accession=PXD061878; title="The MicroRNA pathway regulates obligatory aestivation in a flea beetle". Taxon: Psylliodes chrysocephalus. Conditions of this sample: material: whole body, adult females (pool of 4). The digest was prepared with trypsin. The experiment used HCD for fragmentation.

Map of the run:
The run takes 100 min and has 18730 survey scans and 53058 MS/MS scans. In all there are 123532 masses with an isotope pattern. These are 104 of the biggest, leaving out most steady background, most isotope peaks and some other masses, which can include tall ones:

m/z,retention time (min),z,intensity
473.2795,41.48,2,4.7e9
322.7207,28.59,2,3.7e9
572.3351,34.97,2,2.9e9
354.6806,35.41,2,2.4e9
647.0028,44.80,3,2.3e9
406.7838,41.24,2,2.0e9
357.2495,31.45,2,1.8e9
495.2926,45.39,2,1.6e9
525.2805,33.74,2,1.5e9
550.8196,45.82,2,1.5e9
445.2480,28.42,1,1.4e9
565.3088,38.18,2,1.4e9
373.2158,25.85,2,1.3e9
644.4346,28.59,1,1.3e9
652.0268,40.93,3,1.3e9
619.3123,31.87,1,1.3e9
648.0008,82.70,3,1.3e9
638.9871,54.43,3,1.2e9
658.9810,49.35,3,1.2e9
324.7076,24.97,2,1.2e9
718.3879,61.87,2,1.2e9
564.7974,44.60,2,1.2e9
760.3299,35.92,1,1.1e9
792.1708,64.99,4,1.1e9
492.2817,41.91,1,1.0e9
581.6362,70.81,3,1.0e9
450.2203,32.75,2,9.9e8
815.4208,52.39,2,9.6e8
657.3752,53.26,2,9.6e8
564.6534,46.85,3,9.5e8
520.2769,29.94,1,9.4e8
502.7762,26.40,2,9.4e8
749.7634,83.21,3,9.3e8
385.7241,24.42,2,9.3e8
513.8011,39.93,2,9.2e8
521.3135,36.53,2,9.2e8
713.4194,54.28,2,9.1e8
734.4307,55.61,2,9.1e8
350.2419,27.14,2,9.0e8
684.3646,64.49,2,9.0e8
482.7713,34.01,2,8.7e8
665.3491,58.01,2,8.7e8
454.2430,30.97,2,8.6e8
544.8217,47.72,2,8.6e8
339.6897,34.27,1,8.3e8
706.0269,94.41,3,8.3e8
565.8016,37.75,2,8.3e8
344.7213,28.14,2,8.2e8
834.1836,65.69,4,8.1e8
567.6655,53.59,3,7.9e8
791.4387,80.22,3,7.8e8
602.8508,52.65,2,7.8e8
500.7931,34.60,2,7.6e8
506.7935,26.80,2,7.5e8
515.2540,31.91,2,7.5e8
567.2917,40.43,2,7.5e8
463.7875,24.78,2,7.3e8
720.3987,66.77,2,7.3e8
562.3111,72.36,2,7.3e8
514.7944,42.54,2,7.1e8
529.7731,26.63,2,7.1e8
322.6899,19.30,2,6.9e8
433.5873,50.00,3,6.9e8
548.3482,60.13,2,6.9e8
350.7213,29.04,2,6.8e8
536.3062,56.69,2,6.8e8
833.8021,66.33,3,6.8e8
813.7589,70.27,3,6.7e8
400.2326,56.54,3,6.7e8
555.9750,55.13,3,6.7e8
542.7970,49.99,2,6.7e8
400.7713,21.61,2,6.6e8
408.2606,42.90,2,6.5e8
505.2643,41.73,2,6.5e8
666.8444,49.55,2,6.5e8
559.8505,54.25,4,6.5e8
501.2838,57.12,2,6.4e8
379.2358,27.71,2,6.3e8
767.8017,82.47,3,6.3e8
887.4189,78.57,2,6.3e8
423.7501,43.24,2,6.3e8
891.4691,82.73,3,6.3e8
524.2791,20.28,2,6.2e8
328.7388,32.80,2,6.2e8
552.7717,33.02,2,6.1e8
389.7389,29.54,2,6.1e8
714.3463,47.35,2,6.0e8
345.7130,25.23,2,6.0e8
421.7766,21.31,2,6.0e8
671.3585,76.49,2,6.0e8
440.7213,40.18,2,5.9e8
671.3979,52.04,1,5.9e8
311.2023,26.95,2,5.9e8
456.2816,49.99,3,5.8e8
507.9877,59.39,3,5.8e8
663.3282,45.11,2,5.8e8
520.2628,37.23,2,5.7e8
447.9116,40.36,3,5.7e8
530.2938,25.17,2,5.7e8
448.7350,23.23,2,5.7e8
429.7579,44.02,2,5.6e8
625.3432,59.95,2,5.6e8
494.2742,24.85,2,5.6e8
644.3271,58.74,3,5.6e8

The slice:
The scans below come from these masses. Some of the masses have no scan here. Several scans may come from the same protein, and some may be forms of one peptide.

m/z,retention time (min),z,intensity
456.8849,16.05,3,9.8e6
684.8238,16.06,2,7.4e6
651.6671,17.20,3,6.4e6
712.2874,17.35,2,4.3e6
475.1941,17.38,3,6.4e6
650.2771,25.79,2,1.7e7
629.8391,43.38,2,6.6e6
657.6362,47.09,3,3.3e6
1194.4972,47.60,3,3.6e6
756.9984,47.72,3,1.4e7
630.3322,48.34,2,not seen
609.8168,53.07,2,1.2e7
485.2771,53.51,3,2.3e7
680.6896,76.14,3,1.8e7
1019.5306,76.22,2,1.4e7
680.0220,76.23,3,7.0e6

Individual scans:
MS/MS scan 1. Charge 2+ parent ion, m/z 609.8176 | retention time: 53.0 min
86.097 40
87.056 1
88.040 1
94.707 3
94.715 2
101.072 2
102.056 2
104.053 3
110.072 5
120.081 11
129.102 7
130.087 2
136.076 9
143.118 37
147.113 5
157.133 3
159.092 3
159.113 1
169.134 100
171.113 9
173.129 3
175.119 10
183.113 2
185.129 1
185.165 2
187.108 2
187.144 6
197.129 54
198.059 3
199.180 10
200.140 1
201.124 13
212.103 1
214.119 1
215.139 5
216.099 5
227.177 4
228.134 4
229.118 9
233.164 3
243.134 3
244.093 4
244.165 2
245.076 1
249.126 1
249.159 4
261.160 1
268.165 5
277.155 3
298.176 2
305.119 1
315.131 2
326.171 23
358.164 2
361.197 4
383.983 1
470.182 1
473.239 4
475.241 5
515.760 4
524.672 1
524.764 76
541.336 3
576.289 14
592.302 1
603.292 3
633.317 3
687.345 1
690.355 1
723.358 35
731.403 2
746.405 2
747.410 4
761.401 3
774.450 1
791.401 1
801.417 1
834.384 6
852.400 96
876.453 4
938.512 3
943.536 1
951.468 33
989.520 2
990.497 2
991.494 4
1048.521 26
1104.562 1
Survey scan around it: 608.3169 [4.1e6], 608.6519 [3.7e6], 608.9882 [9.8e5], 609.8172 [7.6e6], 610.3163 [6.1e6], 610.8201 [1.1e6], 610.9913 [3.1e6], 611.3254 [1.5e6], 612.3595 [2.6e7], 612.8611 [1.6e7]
Proposed peptide: GIPVEFTNWR, probability 0.99
Fragment assignments: y1+ 175.12, y2+ 361.20, y3+ 475.24, y4+ 576.29, y5+ 723.36, y6+ 852.40, y7+ 951.47, y8+ 1048.52, y8++ 524.76, b2+ 171.11, b3+ 268.17, y6-H2O+ 834.38, y8-H2O++ 515.76, a2+ 143.12, int PV-CO 169.13, int PV 197.13, int VE-CO 201.12, int TN 216.10, int VE 229.12, int PVE 326.17, int PVEF 473.24, Imm-L/I 86.10, Imm-N 87.06, Imm-E 102.06, Imm-F 120.08, Imm-W 159.09

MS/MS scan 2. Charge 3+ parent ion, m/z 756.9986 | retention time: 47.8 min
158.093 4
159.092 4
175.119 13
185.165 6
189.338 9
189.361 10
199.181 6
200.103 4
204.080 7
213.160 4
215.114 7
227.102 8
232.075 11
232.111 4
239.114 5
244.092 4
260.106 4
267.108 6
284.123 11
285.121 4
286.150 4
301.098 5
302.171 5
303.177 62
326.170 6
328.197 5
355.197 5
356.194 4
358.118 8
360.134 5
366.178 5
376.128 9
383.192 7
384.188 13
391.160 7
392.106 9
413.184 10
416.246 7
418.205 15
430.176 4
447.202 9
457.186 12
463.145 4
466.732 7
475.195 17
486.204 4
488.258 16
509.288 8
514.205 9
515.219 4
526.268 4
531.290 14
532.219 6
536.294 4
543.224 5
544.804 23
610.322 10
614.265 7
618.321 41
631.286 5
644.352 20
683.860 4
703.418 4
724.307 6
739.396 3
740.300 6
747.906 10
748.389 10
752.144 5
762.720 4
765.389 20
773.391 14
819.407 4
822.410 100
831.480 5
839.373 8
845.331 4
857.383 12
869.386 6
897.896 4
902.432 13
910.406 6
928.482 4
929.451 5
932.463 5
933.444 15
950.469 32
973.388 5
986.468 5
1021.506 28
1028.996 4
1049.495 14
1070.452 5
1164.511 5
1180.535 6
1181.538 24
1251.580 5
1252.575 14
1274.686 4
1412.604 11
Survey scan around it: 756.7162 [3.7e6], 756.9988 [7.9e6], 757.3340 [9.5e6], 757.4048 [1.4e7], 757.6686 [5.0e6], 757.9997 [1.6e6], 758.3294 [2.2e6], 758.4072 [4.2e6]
Proposed peptide: GGTC(+57.02)VGPEVC(+57.02)AC(+57.02)AQGFSLDQR, probability 0.99
Fragment assignments: y1+ 175.12, y2+ 303.18, y3+ 418.21, y4+ 531.29, y5+ 618.32, y6+ 765.39, y7+ 822.41, y8+ 950.47, y9+ 1021.51, y10+ 1181.54, y11+ 1252.58, y12+ 1412.60, y15++ 869.39, y16++ 897.90, b4+ 376.13, b5+ 475.20, b6+ 532.22, b9+ 857.38, y1-NH3+ 158.09, y2-NH3+ 286.15, y8-H2O+ 932.46, y8-NH3+ 933.44, y8-H2O++ 466.73, y10-NH3+ 1164.51, b4-H2O+ 358.12, b5-H2O+ 457.19, b6-H2O+ 514.21, b8-H2O+ 740.30, b9-H2O+ 839.37, a5+ 447.20, int AQ 200.10, int C(+57.02)A-CO 204.08, int PE 227.10, int C(+57.02)A 232.08, int C(+57.02)V-CO 232.11, int DQ 244.09, int C(+57.02)V 260.11, int GPE 284.12, int PEV 326.17, int C(+57.02)AQ 360.13, int VGPE 383.19, int C(+57.02)AC(+57.02) 392.11, int C(+57.02)AC(+57.02)A 463.15, int PEVC(+57.02) 486.20

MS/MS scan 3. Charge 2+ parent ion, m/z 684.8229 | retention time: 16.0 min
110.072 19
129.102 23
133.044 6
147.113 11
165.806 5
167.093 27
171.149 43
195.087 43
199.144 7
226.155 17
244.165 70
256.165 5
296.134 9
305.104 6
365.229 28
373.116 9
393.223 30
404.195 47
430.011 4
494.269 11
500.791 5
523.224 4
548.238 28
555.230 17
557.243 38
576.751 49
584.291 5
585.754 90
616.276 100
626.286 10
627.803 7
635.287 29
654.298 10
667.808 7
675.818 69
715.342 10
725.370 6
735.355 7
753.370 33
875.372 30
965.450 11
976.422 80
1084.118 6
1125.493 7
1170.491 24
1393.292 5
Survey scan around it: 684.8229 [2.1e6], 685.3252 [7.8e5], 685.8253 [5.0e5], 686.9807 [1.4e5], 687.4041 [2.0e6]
Proposed peptide: VVGHTC(+57.02)VPDC(+57.02)PK, probability 0.99
Fragment assignments: y1+ 147.11, y2+ 244.17, y3+ 404.20, y5+ 616.28, y6+ 715.34, y7+ 875.37, y8+ 976.42, y9++ 557.24, y10+ 1170.49, y10++ 585.75, y11++ 635.29, b2+ 199.14, b3+ 256.17, b4+ 393.22, b5+ 494.27, b6+ 654.30, b7+ 753.37, b9+ 965.45, y1-H2O+ 129.10, y2-H2O+ 226.16, y9-H2O++ 548.24, y10-H2O++ 576.75, y11-H2O++ 626.29, b7-H2O+ 735.36, a2+ 171.15, a4+ 365.23, a7+ 725.37, p-H2O++ 675.82, int GH-CO 167.09, int GH 195.09, int GHT 296.13, int PDC(+57.02) 373.12, Imm-H 110.07, Imm-C(cam) 133.04

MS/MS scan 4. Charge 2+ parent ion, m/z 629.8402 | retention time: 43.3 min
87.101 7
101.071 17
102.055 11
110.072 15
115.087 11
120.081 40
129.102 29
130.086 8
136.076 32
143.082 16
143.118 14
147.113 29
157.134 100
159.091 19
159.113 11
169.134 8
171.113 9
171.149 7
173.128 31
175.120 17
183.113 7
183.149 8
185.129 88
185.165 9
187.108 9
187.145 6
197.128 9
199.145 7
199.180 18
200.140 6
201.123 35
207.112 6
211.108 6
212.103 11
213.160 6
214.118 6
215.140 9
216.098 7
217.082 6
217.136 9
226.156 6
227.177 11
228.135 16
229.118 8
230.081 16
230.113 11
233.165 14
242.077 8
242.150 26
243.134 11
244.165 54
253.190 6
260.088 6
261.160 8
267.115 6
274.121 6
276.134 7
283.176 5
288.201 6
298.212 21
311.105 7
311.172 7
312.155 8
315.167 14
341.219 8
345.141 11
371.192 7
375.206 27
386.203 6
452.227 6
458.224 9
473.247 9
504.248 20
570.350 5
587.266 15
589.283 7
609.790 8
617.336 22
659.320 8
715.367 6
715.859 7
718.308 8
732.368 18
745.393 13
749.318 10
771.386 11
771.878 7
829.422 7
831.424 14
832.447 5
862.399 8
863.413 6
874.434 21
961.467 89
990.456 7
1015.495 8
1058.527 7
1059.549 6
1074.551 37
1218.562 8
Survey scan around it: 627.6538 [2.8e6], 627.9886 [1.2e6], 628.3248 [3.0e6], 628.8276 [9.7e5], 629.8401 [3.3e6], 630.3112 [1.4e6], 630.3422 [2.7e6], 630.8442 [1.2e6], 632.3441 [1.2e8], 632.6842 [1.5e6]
Proposed peptide: ALISEQIEMPK, probability 0.99
Fragment assignments: y1+ 147.11, y2+ 244.17, y3+ 375.21, y4+ 504.25, y5+ 617.34, y6+ 745.39, y7+ 874.43, y8+ 961.47, y9+ 1074.55, b2+ 185.13, b3+ 298.21, y1-H2O+ 129.10, y1-NH3+ 130.09, y2-H2O+ 226.16, a2+ 157.13, int SEQ 345.14, int EQI 371.19, int ISEQ 458.22, Imm-Q 101.07, Imm-E 102.06

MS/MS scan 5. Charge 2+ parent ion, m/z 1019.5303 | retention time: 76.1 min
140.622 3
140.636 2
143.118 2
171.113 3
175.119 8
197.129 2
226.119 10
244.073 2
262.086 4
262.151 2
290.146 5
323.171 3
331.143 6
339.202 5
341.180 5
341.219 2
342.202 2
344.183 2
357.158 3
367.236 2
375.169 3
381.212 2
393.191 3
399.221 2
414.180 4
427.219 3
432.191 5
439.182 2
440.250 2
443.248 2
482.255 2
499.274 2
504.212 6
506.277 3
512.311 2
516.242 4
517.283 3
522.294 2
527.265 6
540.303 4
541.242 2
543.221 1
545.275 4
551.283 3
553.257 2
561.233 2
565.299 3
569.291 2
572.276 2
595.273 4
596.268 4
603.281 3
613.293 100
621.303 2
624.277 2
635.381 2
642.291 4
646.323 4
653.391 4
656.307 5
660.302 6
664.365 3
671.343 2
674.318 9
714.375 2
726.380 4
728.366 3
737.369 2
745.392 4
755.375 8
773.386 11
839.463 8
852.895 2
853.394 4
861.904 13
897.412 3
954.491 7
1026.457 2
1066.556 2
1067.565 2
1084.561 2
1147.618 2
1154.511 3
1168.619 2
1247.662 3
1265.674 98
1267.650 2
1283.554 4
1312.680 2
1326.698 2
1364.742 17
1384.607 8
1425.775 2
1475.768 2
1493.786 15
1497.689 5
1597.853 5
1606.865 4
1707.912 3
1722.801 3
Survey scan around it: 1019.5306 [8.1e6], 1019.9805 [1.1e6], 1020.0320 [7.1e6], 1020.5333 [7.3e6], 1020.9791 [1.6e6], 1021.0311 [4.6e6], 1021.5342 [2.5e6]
Proposed peptide: GIC(+57.02)TLEVPTIDLIPPEDR, probability 0.99
Fragment assignments: y1+ 175.12, y2+ 290.15, y4+ 516.24, y5+ 613.29, y6+ 726.38, y7+ 839.46, y8+ 954.49, y9+ 1067.57, y10+ 1168.62, y11+ 1265.67, y12+ 1364.74, y13+ 1493.79, y14+ 1606.87, y15+ 1707.91, b2+ 171.11, b3+ 331.14, b4+ 432.19, b5+ 545.28, b6+ 674.32, b7+ 773.39, b10+ 1084.56, b12+ 1312.68, b13+ 1425.78, y5-NH3+ 596.27, y11-H2O+ 1247.66, y13-H2O+ 1475.77, b4-H2O+ 414.18, b5-H2O+ 527.27, b6-H2O+ 656.31, b7-H2O+ 755.38, b10-H2O+ 1066.56, a2+ 143.12, a5+ 517.28, a6+ 646.32, a7+ 745.39, int VP 197.13, int C(+57.02)T-H2O 244.07, int C(+57.02)T 262.09, int LEV 342.20, int TLE 344.18, int IC(+57.02)T-H2O 357.16, int IC(+57.02)T 375.17, int EVPT 427.22, int PPED 439.18, int TLEV 443.25, int C(+57.02)TLE 504.21, int PTIDL 540.30, int PTIDLI 653.39

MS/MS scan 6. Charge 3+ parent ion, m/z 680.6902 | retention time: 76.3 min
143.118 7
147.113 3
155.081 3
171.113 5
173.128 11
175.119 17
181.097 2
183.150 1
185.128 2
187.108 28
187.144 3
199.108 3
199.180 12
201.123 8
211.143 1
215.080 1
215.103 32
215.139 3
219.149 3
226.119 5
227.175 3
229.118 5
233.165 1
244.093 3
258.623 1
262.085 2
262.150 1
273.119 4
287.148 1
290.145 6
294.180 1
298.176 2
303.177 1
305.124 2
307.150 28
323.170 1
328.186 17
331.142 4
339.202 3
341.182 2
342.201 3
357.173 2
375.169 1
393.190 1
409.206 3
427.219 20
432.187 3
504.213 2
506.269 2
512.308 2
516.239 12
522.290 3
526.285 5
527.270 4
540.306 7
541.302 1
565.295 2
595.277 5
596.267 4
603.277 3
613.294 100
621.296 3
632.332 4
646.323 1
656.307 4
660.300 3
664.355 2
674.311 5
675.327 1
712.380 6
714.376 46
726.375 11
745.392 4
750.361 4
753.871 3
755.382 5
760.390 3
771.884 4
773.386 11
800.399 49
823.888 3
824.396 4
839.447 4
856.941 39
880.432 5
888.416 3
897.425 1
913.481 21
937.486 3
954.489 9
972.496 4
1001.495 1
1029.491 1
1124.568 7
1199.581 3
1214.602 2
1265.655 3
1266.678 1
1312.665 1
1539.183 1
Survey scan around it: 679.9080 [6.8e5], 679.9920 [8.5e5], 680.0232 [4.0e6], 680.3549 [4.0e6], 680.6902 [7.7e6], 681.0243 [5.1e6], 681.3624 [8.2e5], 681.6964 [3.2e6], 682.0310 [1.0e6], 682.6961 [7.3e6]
Proposed peptide: GIC(+57.02)TLEVPTIDLIPPEDR at M+2, probability 0.99
Fragment assignments: y1+ 175.12, y2+ 290.15, y4+ 516.24, y4++ 258.62, y5+ 613.29, y5++ 307.15, y6+ 726.38, y7+ 839.45, y8+ 954.49, y11+ 1265.66, b2+ 171.11, b3+ 331.14, b4+ 432.19, b6+ 674.31, b7+ 773.39, b11+ 1199.58, b12+ 1312.67, y2-NH3+ 273.12, y5-H2O+ 595.28, y5-NH3+ 596.27, b5-H2O+ 527.27, b6-H2O+ 656.31, b7-H2O+ 755.38, a2+ 143.12, a6+ 646.32, a7+ 745.39, int VPT 298.18, int LEV 342.20, int IC(+57.02)T 375.17, int EVPT 427.22, int C(+57.02)TLE 504.21

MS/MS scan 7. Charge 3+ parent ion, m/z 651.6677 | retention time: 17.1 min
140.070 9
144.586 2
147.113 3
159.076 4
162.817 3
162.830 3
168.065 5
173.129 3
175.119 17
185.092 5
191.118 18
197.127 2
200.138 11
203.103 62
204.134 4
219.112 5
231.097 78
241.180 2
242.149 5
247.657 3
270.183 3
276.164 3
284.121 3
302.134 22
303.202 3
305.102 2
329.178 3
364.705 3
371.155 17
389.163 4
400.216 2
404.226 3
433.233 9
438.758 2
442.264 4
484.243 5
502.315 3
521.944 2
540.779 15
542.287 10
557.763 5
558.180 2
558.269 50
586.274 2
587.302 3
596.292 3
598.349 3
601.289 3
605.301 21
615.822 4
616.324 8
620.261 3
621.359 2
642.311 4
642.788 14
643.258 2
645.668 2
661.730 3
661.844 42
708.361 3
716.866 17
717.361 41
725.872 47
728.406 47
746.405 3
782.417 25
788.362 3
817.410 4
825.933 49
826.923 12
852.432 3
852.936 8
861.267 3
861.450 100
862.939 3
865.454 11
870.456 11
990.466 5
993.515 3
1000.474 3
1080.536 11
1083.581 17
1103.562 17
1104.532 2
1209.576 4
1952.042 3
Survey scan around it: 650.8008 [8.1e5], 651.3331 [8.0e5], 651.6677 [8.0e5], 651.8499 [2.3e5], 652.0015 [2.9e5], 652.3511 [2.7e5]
Proposed peptide: none found

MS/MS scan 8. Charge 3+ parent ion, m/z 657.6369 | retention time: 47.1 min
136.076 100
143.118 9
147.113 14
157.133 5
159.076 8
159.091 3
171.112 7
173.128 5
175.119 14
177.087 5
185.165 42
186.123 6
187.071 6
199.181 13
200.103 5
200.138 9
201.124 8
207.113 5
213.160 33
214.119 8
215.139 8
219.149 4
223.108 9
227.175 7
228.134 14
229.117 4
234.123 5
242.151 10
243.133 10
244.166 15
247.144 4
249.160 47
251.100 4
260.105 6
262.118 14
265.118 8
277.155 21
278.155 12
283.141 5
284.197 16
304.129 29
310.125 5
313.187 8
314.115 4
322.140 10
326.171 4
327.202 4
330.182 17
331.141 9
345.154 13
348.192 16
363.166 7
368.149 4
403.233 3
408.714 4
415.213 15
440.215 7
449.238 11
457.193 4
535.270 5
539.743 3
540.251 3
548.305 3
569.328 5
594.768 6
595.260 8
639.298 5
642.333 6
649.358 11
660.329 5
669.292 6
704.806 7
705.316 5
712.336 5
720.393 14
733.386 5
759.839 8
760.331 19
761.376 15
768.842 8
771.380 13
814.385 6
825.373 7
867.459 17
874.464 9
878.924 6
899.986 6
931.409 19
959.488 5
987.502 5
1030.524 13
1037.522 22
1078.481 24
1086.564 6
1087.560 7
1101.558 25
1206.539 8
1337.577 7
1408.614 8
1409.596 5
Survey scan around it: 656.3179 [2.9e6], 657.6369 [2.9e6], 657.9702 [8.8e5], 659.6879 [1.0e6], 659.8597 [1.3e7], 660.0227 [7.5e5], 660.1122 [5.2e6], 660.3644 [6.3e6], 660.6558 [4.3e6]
Proposed peptide: ASYLQAMQFC(+57.02)ENIHMK, probability 0.99
Fragment assignments: y1+ 147.11, y2+ 278.16, y3+ 415.21, y5+ 642.33, y6+ 771.38, y7+ 931.41, y8+ 1078.48, y8++ 539.74, y9+ 1206.54, y10+ 1337.58, y10++ 669.29, y11+ 1408.61, y11++ 704.81, y12++ 768.84, y13++ 825.37, b2+ 159.08, b3+ 322.14, y9-H2O++ 594.77, y9-NH3++ 595.26, y12-H2O++ 759.84, y12-NH3++ 760.33, b3-H2O+ 304.13, int LQA 313.19, int QAM 331.14, Imm-Y 136.08

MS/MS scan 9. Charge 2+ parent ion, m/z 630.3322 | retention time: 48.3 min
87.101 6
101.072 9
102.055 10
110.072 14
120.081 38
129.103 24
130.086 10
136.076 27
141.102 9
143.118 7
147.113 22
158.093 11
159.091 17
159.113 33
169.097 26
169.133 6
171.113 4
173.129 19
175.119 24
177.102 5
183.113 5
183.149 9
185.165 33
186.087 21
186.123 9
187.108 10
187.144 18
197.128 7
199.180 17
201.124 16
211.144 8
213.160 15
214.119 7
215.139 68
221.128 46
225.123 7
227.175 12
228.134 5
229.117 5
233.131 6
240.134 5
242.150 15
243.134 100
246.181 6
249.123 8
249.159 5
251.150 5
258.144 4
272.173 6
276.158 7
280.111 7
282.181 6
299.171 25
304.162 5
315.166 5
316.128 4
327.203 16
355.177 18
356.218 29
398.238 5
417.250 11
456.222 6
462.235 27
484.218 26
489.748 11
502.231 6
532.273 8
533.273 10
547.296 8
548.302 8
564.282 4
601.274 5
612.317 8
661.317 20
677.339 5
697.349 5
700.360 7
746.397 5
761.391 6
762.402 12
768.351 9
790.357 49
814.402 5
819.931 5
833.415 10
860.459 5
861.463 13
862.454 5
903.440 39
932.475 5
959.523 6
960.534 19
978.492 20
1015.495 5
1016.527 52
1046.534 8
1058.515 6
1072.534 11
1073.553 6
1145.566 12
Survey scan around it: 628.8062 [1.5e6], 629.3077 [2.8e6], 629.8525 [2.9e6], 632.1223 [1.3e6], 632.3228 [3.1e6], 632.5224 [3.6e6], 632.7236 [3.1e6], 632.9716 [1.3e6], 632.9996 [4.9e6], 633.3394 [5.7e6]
Proposed peptide: unidentified

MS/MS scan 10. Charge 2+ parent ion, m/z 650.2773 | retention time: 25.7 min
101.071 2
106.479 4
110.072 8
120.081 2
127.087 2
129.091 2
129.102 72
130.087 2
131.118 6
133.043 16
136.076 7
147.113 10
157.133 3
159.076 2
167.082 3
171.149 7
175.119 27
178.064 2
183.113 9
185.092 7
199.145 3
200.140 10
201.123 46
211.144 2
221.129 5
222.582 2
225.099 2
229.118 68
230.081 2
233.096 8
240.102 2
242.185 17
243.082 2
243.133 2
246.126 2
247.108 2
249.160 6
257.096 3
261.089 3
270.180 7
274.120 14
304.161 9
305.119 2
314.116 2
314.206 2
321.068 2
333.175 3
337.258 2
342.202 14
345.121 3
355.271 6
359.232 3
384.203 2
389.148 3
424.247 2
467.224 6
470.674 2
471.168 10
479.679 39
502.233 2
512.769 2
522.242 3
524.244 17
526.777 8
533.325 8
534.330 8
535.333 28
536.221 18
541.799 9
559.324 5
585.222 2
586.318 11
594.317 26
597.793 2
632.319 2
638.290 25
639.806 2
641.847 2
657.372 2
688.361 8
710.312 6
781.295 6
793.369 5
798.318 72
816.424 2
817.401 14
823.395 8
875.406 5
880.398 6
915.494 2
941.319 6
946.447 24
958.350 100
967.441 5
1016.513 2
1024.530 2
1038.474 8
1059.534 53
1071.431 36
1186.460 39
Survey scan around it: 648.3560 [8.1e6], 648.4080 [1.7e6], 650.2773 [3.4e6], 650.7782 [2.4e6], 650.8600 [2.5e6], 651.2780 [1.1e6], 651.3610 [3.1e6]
Proposed peptide: IDIC(+57.02)C(+57.02)NGYER, probability 0.99
Fragment assignments: y1+ 175.12, y2+ 304.16, y3+ 467.22, y4+ 524.24, y5+ 638.29, y6+ 798.32, y7+ 958.35, y7++ 479.68, y8+ 1071.43, y8++ 536.22, y9+ 1186.46, b2+ 229.12, b3+ 342.20, b4+ 502.23, y6-NH3+ 781.30, y7-NH3+ 941.32, y7-H2O++ 470.67, y7-NH3++ 471.17, y9-NH3++ 585.22, a2+ 201.12, a3+ 314.21, int IC(+57.02)-CO 246.13, int IC(+57.02) 274.12, int C(+57.02)C(+57.02) 321.07, int DIC(+57.02) 389.15, Imm-C(cam) 133.04, Imm-Y 136.08
Likely interfering peptide: IKLEEEAEIAR, 2+, precursor 650.86. Ions: b2+ 242.19, b3+ 355.27, y5+ 559.32, y6+ 688.36, y7+ 817.40, y8+ 946.45, y9+ 1059.53

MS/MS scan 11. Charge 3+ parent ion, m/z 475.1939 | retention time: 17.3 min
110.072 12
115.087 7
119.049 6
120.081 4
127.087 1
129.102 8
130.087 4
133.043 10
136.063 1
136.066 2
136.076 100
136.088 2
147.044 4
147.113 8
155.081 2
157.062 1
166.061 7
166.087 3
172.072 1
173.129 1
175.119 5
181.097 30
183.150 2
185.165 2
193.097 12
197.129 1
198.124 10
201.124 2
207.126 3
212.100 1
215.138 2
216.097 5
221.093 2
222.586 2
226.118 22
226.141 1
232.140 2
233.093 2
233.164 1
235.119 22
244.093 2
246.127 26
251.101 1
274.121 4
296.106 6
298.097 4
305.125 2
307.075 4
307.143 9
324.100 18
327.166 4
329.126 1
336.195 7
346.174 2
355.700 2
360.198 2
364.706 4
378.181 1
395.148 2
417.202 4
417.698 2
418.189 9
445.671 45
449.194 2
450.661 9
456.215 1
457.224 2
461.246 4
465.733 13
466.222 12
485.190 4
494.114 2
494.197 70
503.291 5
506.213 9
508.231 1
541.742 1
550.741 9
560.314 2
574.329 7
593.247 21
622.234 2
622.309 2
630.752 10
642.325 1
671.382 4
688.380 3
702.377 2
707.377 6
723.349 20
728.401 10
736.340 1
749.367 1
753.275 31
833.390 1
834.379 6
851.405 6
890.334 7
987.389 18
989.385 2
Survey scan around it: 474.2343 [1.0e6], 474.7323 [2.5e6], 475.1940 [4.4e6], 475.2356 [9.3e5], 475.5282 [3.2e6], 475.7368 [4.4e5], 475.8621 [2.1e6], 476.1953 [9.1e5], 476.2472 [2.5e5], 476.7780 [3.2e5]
Proposed peptide: YC(+57.02)IPHC(+57.02)SGGC(+57.02)GR, probability 0.99
Fragment assignments: y1+ 175.12, y2+ 232.14, y4+ 449.19, y5+ 506.21, y6+ 593.25, y7+ 753.28, y8+ 890.33, y8++ 445.67, y9+ 987.39, y9++ 494.20, y10++ 550.74, y11++ 630.75, b2+ 324.10, y9-H2O++ 485.19, y11-NH3++ 622.23, a2+ 296.11, int PH-CO 207.13, int PH 235.12, int C(+57.02)I-CO 246.13, int C(+57.02)I 274.12, int HC(+57.02) 298.10, int PHC(+57.02) 395.15, int C(+57.02)IPH 508.23, Imm-H 110.07, Imm-C(cam) 133.04, Imm-Y 136.08

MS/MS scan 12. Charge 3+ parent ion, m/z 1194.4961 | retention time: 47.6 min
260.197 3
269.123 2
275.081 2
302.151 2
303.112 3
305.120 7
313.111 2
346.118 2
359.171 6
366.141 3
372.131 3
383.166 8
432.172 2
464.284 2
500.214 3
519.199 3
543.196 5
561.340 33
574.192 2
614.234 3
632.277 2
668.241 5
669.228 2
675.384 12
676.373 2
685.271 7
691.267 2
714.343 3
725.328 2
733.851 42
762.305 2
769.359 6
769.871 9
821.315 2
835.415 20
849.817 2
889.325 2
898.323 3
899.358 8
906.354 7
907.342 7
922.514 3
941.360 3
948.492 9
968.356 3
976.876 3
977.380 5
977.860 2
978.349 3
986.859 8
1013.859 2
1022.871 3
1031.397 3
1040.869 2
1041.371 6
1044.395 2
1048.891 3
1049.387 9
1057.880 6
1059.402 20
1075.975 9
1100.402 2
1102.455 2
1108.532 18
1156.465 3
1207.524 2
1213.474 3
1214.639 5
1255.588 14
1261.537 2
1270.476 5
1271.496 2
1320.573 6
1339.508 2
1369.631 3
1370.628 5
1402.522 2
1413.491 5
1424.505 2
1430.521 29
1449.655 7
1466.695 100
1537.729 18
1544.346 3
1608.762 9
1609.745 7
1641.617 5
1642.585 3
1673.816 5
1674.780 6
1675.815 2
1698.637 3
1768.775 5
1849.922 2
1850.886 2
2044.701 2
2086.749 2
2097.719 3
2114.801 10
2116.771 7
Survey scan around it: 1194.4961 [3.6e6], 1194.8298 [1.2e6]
Proposed peptide: NSETC(+57.02)VAHC(+57.02)PGGC(+57.02)PNGNC(+57.02)AAPNFC(+57.02)IC(+57.02)NPGFIK at M+1, probability 0.99
Fragment assignments: y2+ 260.20, y4+ 464.28, y5+ 561.34, y6+ 675.38, y7+ 835.42, y8+ 948.49, y9+ 1108.53, y10+ 1255.59, y11+ 1369.63, y12+ 1466.70, y12++ 733.85, y13+ 1537.73, y13++ 769.36, y14+ 1608.76, y15+ 1768.78, y19++ 1075.98, y23++ 1261.54, b4+ 432.17, b6+ 691.27, b7+ 762.31, b8+ 899.36, b9+ 1059.40, b10+ 1156.47, b11+ 1213.47, b12+ 1270.48, b13+ 1430.52, b15+ 1641.62, b15++ 821.32, b16+ 1698.64, b16++ 849.82, b18++ 986.86, b20+ 2114.80, b20++ 1057.88, y12-NH3+ 1449.66, y12-NH3++ 725.33, b3-H2O+ 313.11, b5-H2O+ 574.19, b9-H2O+ 1041.37, b13-NH3+ 1413.49, b17-NH3++ 898.32, b18-H2O++ 977.86, b18-NH3++ 978.35, b19-NH3++ 1013.86, b20-H2O++ 1048.89, b20-NH3++ 1049.39, a9+ 1031.40, a13+ 1402.52, int PNG 269.12, int NC(+57.02) 275.08, int PGF 302.15, int C(+57.02)AA 303.11, int NC(+57.02)A 346.12, int PNF 359.17, int C(+57.02)PN 372.13, int PNGN 383.17, int PNFC(+57.02) 519.20, int PNGNC(+57.02) 543.20, int PNGNC(+57.02)A 614.23, y11+ 13C 1370.63

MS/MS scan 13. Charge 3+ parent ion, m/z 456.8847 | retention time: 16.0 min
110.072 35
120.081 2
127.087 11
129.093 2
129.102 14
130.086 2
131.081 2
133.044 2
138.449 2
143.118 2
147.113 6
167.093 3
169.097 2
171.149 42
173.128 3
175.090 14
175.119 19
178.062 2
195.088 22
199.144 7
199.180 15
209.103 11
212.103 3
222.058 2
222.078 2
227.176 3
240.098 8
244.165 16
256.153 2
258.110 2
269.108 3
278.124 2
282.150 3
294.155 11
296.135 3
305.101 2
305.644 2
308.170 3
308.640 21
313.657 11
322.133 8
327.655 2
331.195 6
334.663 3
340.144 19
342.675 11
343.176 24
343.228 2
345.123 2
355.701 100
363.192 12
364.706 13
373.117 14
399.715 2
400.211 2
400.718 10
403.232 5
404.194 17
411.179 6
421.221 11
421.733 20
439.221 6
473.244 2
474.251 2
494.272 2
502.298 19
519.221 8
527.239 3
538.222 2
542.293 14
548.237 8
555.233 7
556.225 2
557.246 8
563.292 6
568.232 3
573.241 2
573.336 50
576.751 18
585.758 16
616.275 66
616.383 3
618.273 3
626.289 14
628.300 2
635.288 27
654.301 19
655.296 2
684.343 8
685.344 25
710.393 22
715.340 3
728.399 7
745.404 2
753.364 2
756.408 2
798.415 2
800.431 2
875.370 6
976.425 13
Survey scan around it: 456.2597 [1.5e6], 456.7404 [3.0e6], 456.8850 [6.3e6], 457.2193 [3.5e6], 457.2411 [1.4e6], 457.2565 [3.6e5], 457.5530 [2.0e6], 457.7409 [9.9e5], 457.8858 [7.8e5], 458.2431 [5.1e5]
The same neutral mass as scan 3, at another charge and at about the same time. The peaks in common include scan 3's y3+, y5+, y6+, y7+, y8+, y9++, y10++ and y11++.
Proposed peptide: VVGHTC(+57.02)VPDC(+57.02)PK, probability 0.99
Fragment assignments: y1+ 147.11, y2+ 244.17, y3+ 404.19, y4+ 519.22, y5+ 616.28, y5++ 308.64, y6+ 715.34, y7+ 875.37, y8+ 976.43, y9++ 557.25, y10++ 585.76, y11++ 635.29, b2+ 199.14, b5+ 494.27, b6+ 654.30, b6++ 327.66, b7+ 753.36, y1-H2O+ 129.10, y1-NH3+ 130.09, y9-H2O++ 548.24, y10-H2O++ 576.75, y11-H2O++ 626.29, a2+ 171.15, int GHT-H2O 278.12, int VGH 294.16, int GHT 296.14, int PDC(+57.02) 373.12, Imm-H 110.07, Imm-C(cam) 133.04

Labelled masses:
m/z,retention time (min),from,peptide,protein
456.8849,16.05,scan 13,VVGHTC(+57.02)VPDC(+57.02)PK,EGF-like domain-containing protein (A0A9P0CZZ8)
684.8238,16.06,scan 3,VVGHTC(+57.02)VPDC(+57.02)PK,EGF-like domain-containing protein (A0A9P0CZZ8)
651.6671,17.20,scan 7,unknown,-
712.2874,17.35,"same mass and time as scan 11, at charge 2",YC(+57.02)IPHC(+57.02)SGGC(+57.02)GR,EGF-like domain-containing protein (A0A9P0CZZ8)
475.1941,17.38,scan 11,YC(+57.02)IPHC(+57.02)SGGC(+57.02)GR,EGF-like domain-containing protein (A0A9P0CZZ8)
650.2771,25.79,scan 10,IDIC(+57.02)C(+57.02)NGYER,EGF-like domain-containing protein (A0A9P0CZZ8)
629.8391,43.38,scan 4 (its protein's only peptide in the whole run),ALISEQIEMPK,Small ribosomal subunit protein mS38 (A0A9P0G7P7) (rests on one peptide)
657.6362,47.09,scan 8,ASYLQAMQFC(+57.02)ENIHMK,C-type lectin domain-containing protein (A0A9P0D603)
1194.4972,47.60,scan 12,NSETC(+57.02)VAHC(+57.02)PGGC(+57.02)PNGNC(+57.02)AAPNFC(+57.02)IC(+57.02)NPGFIK at M+1,EGF-like domain-containing protein (A0A9P0CZZ8)
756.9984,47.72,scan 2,GGTC(+57.02)VGPEVC(+57.02)AC(+57.02)AQGFSLDQR,EGF-like domain-containing protein (A0A9P0CZZ8)
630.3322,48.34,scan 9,unknown,-
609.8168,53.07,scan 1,GIPVEFTNWR,C-type lectin domain-containing protein (A0A9P0D603)
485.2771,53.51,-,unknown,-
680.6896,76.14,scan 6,GIC(+57.02)TLEVPTIDLIPPEDR at M+2,EGF-like domain-containing protein (A0A9P0CZZ8)
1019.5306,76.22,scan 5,GIC(+57.02)TLEVPTIDLIPPEDR,EGF-like domain-containing protein (A0A9P0CZZ8)
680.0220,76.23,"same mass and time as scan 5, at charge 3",GIC(+57.02)TLEVPTIDLIPPEDR,EGF-like domain-containing protein (A0A9P0CZZ8)

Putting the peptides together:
- Scans 1 and 8: 2 peptides of C-type lectin domain-containing protein (PSYICH_LOCUS13186, A0A9P0D603). These scans cover residues 66-81 and 278-287 of its 606 residues.
- Scans 2, 3, 5, 6, 10, 11, 12 and 13: 6 peptides of EGF-like domain-containing protein (PSYICH_LOCUS12196, A0A9P0CZZ8). These scans cover residues 39-56, 73-82, 156-188, 219-230 and 291-322 of its 352 residues.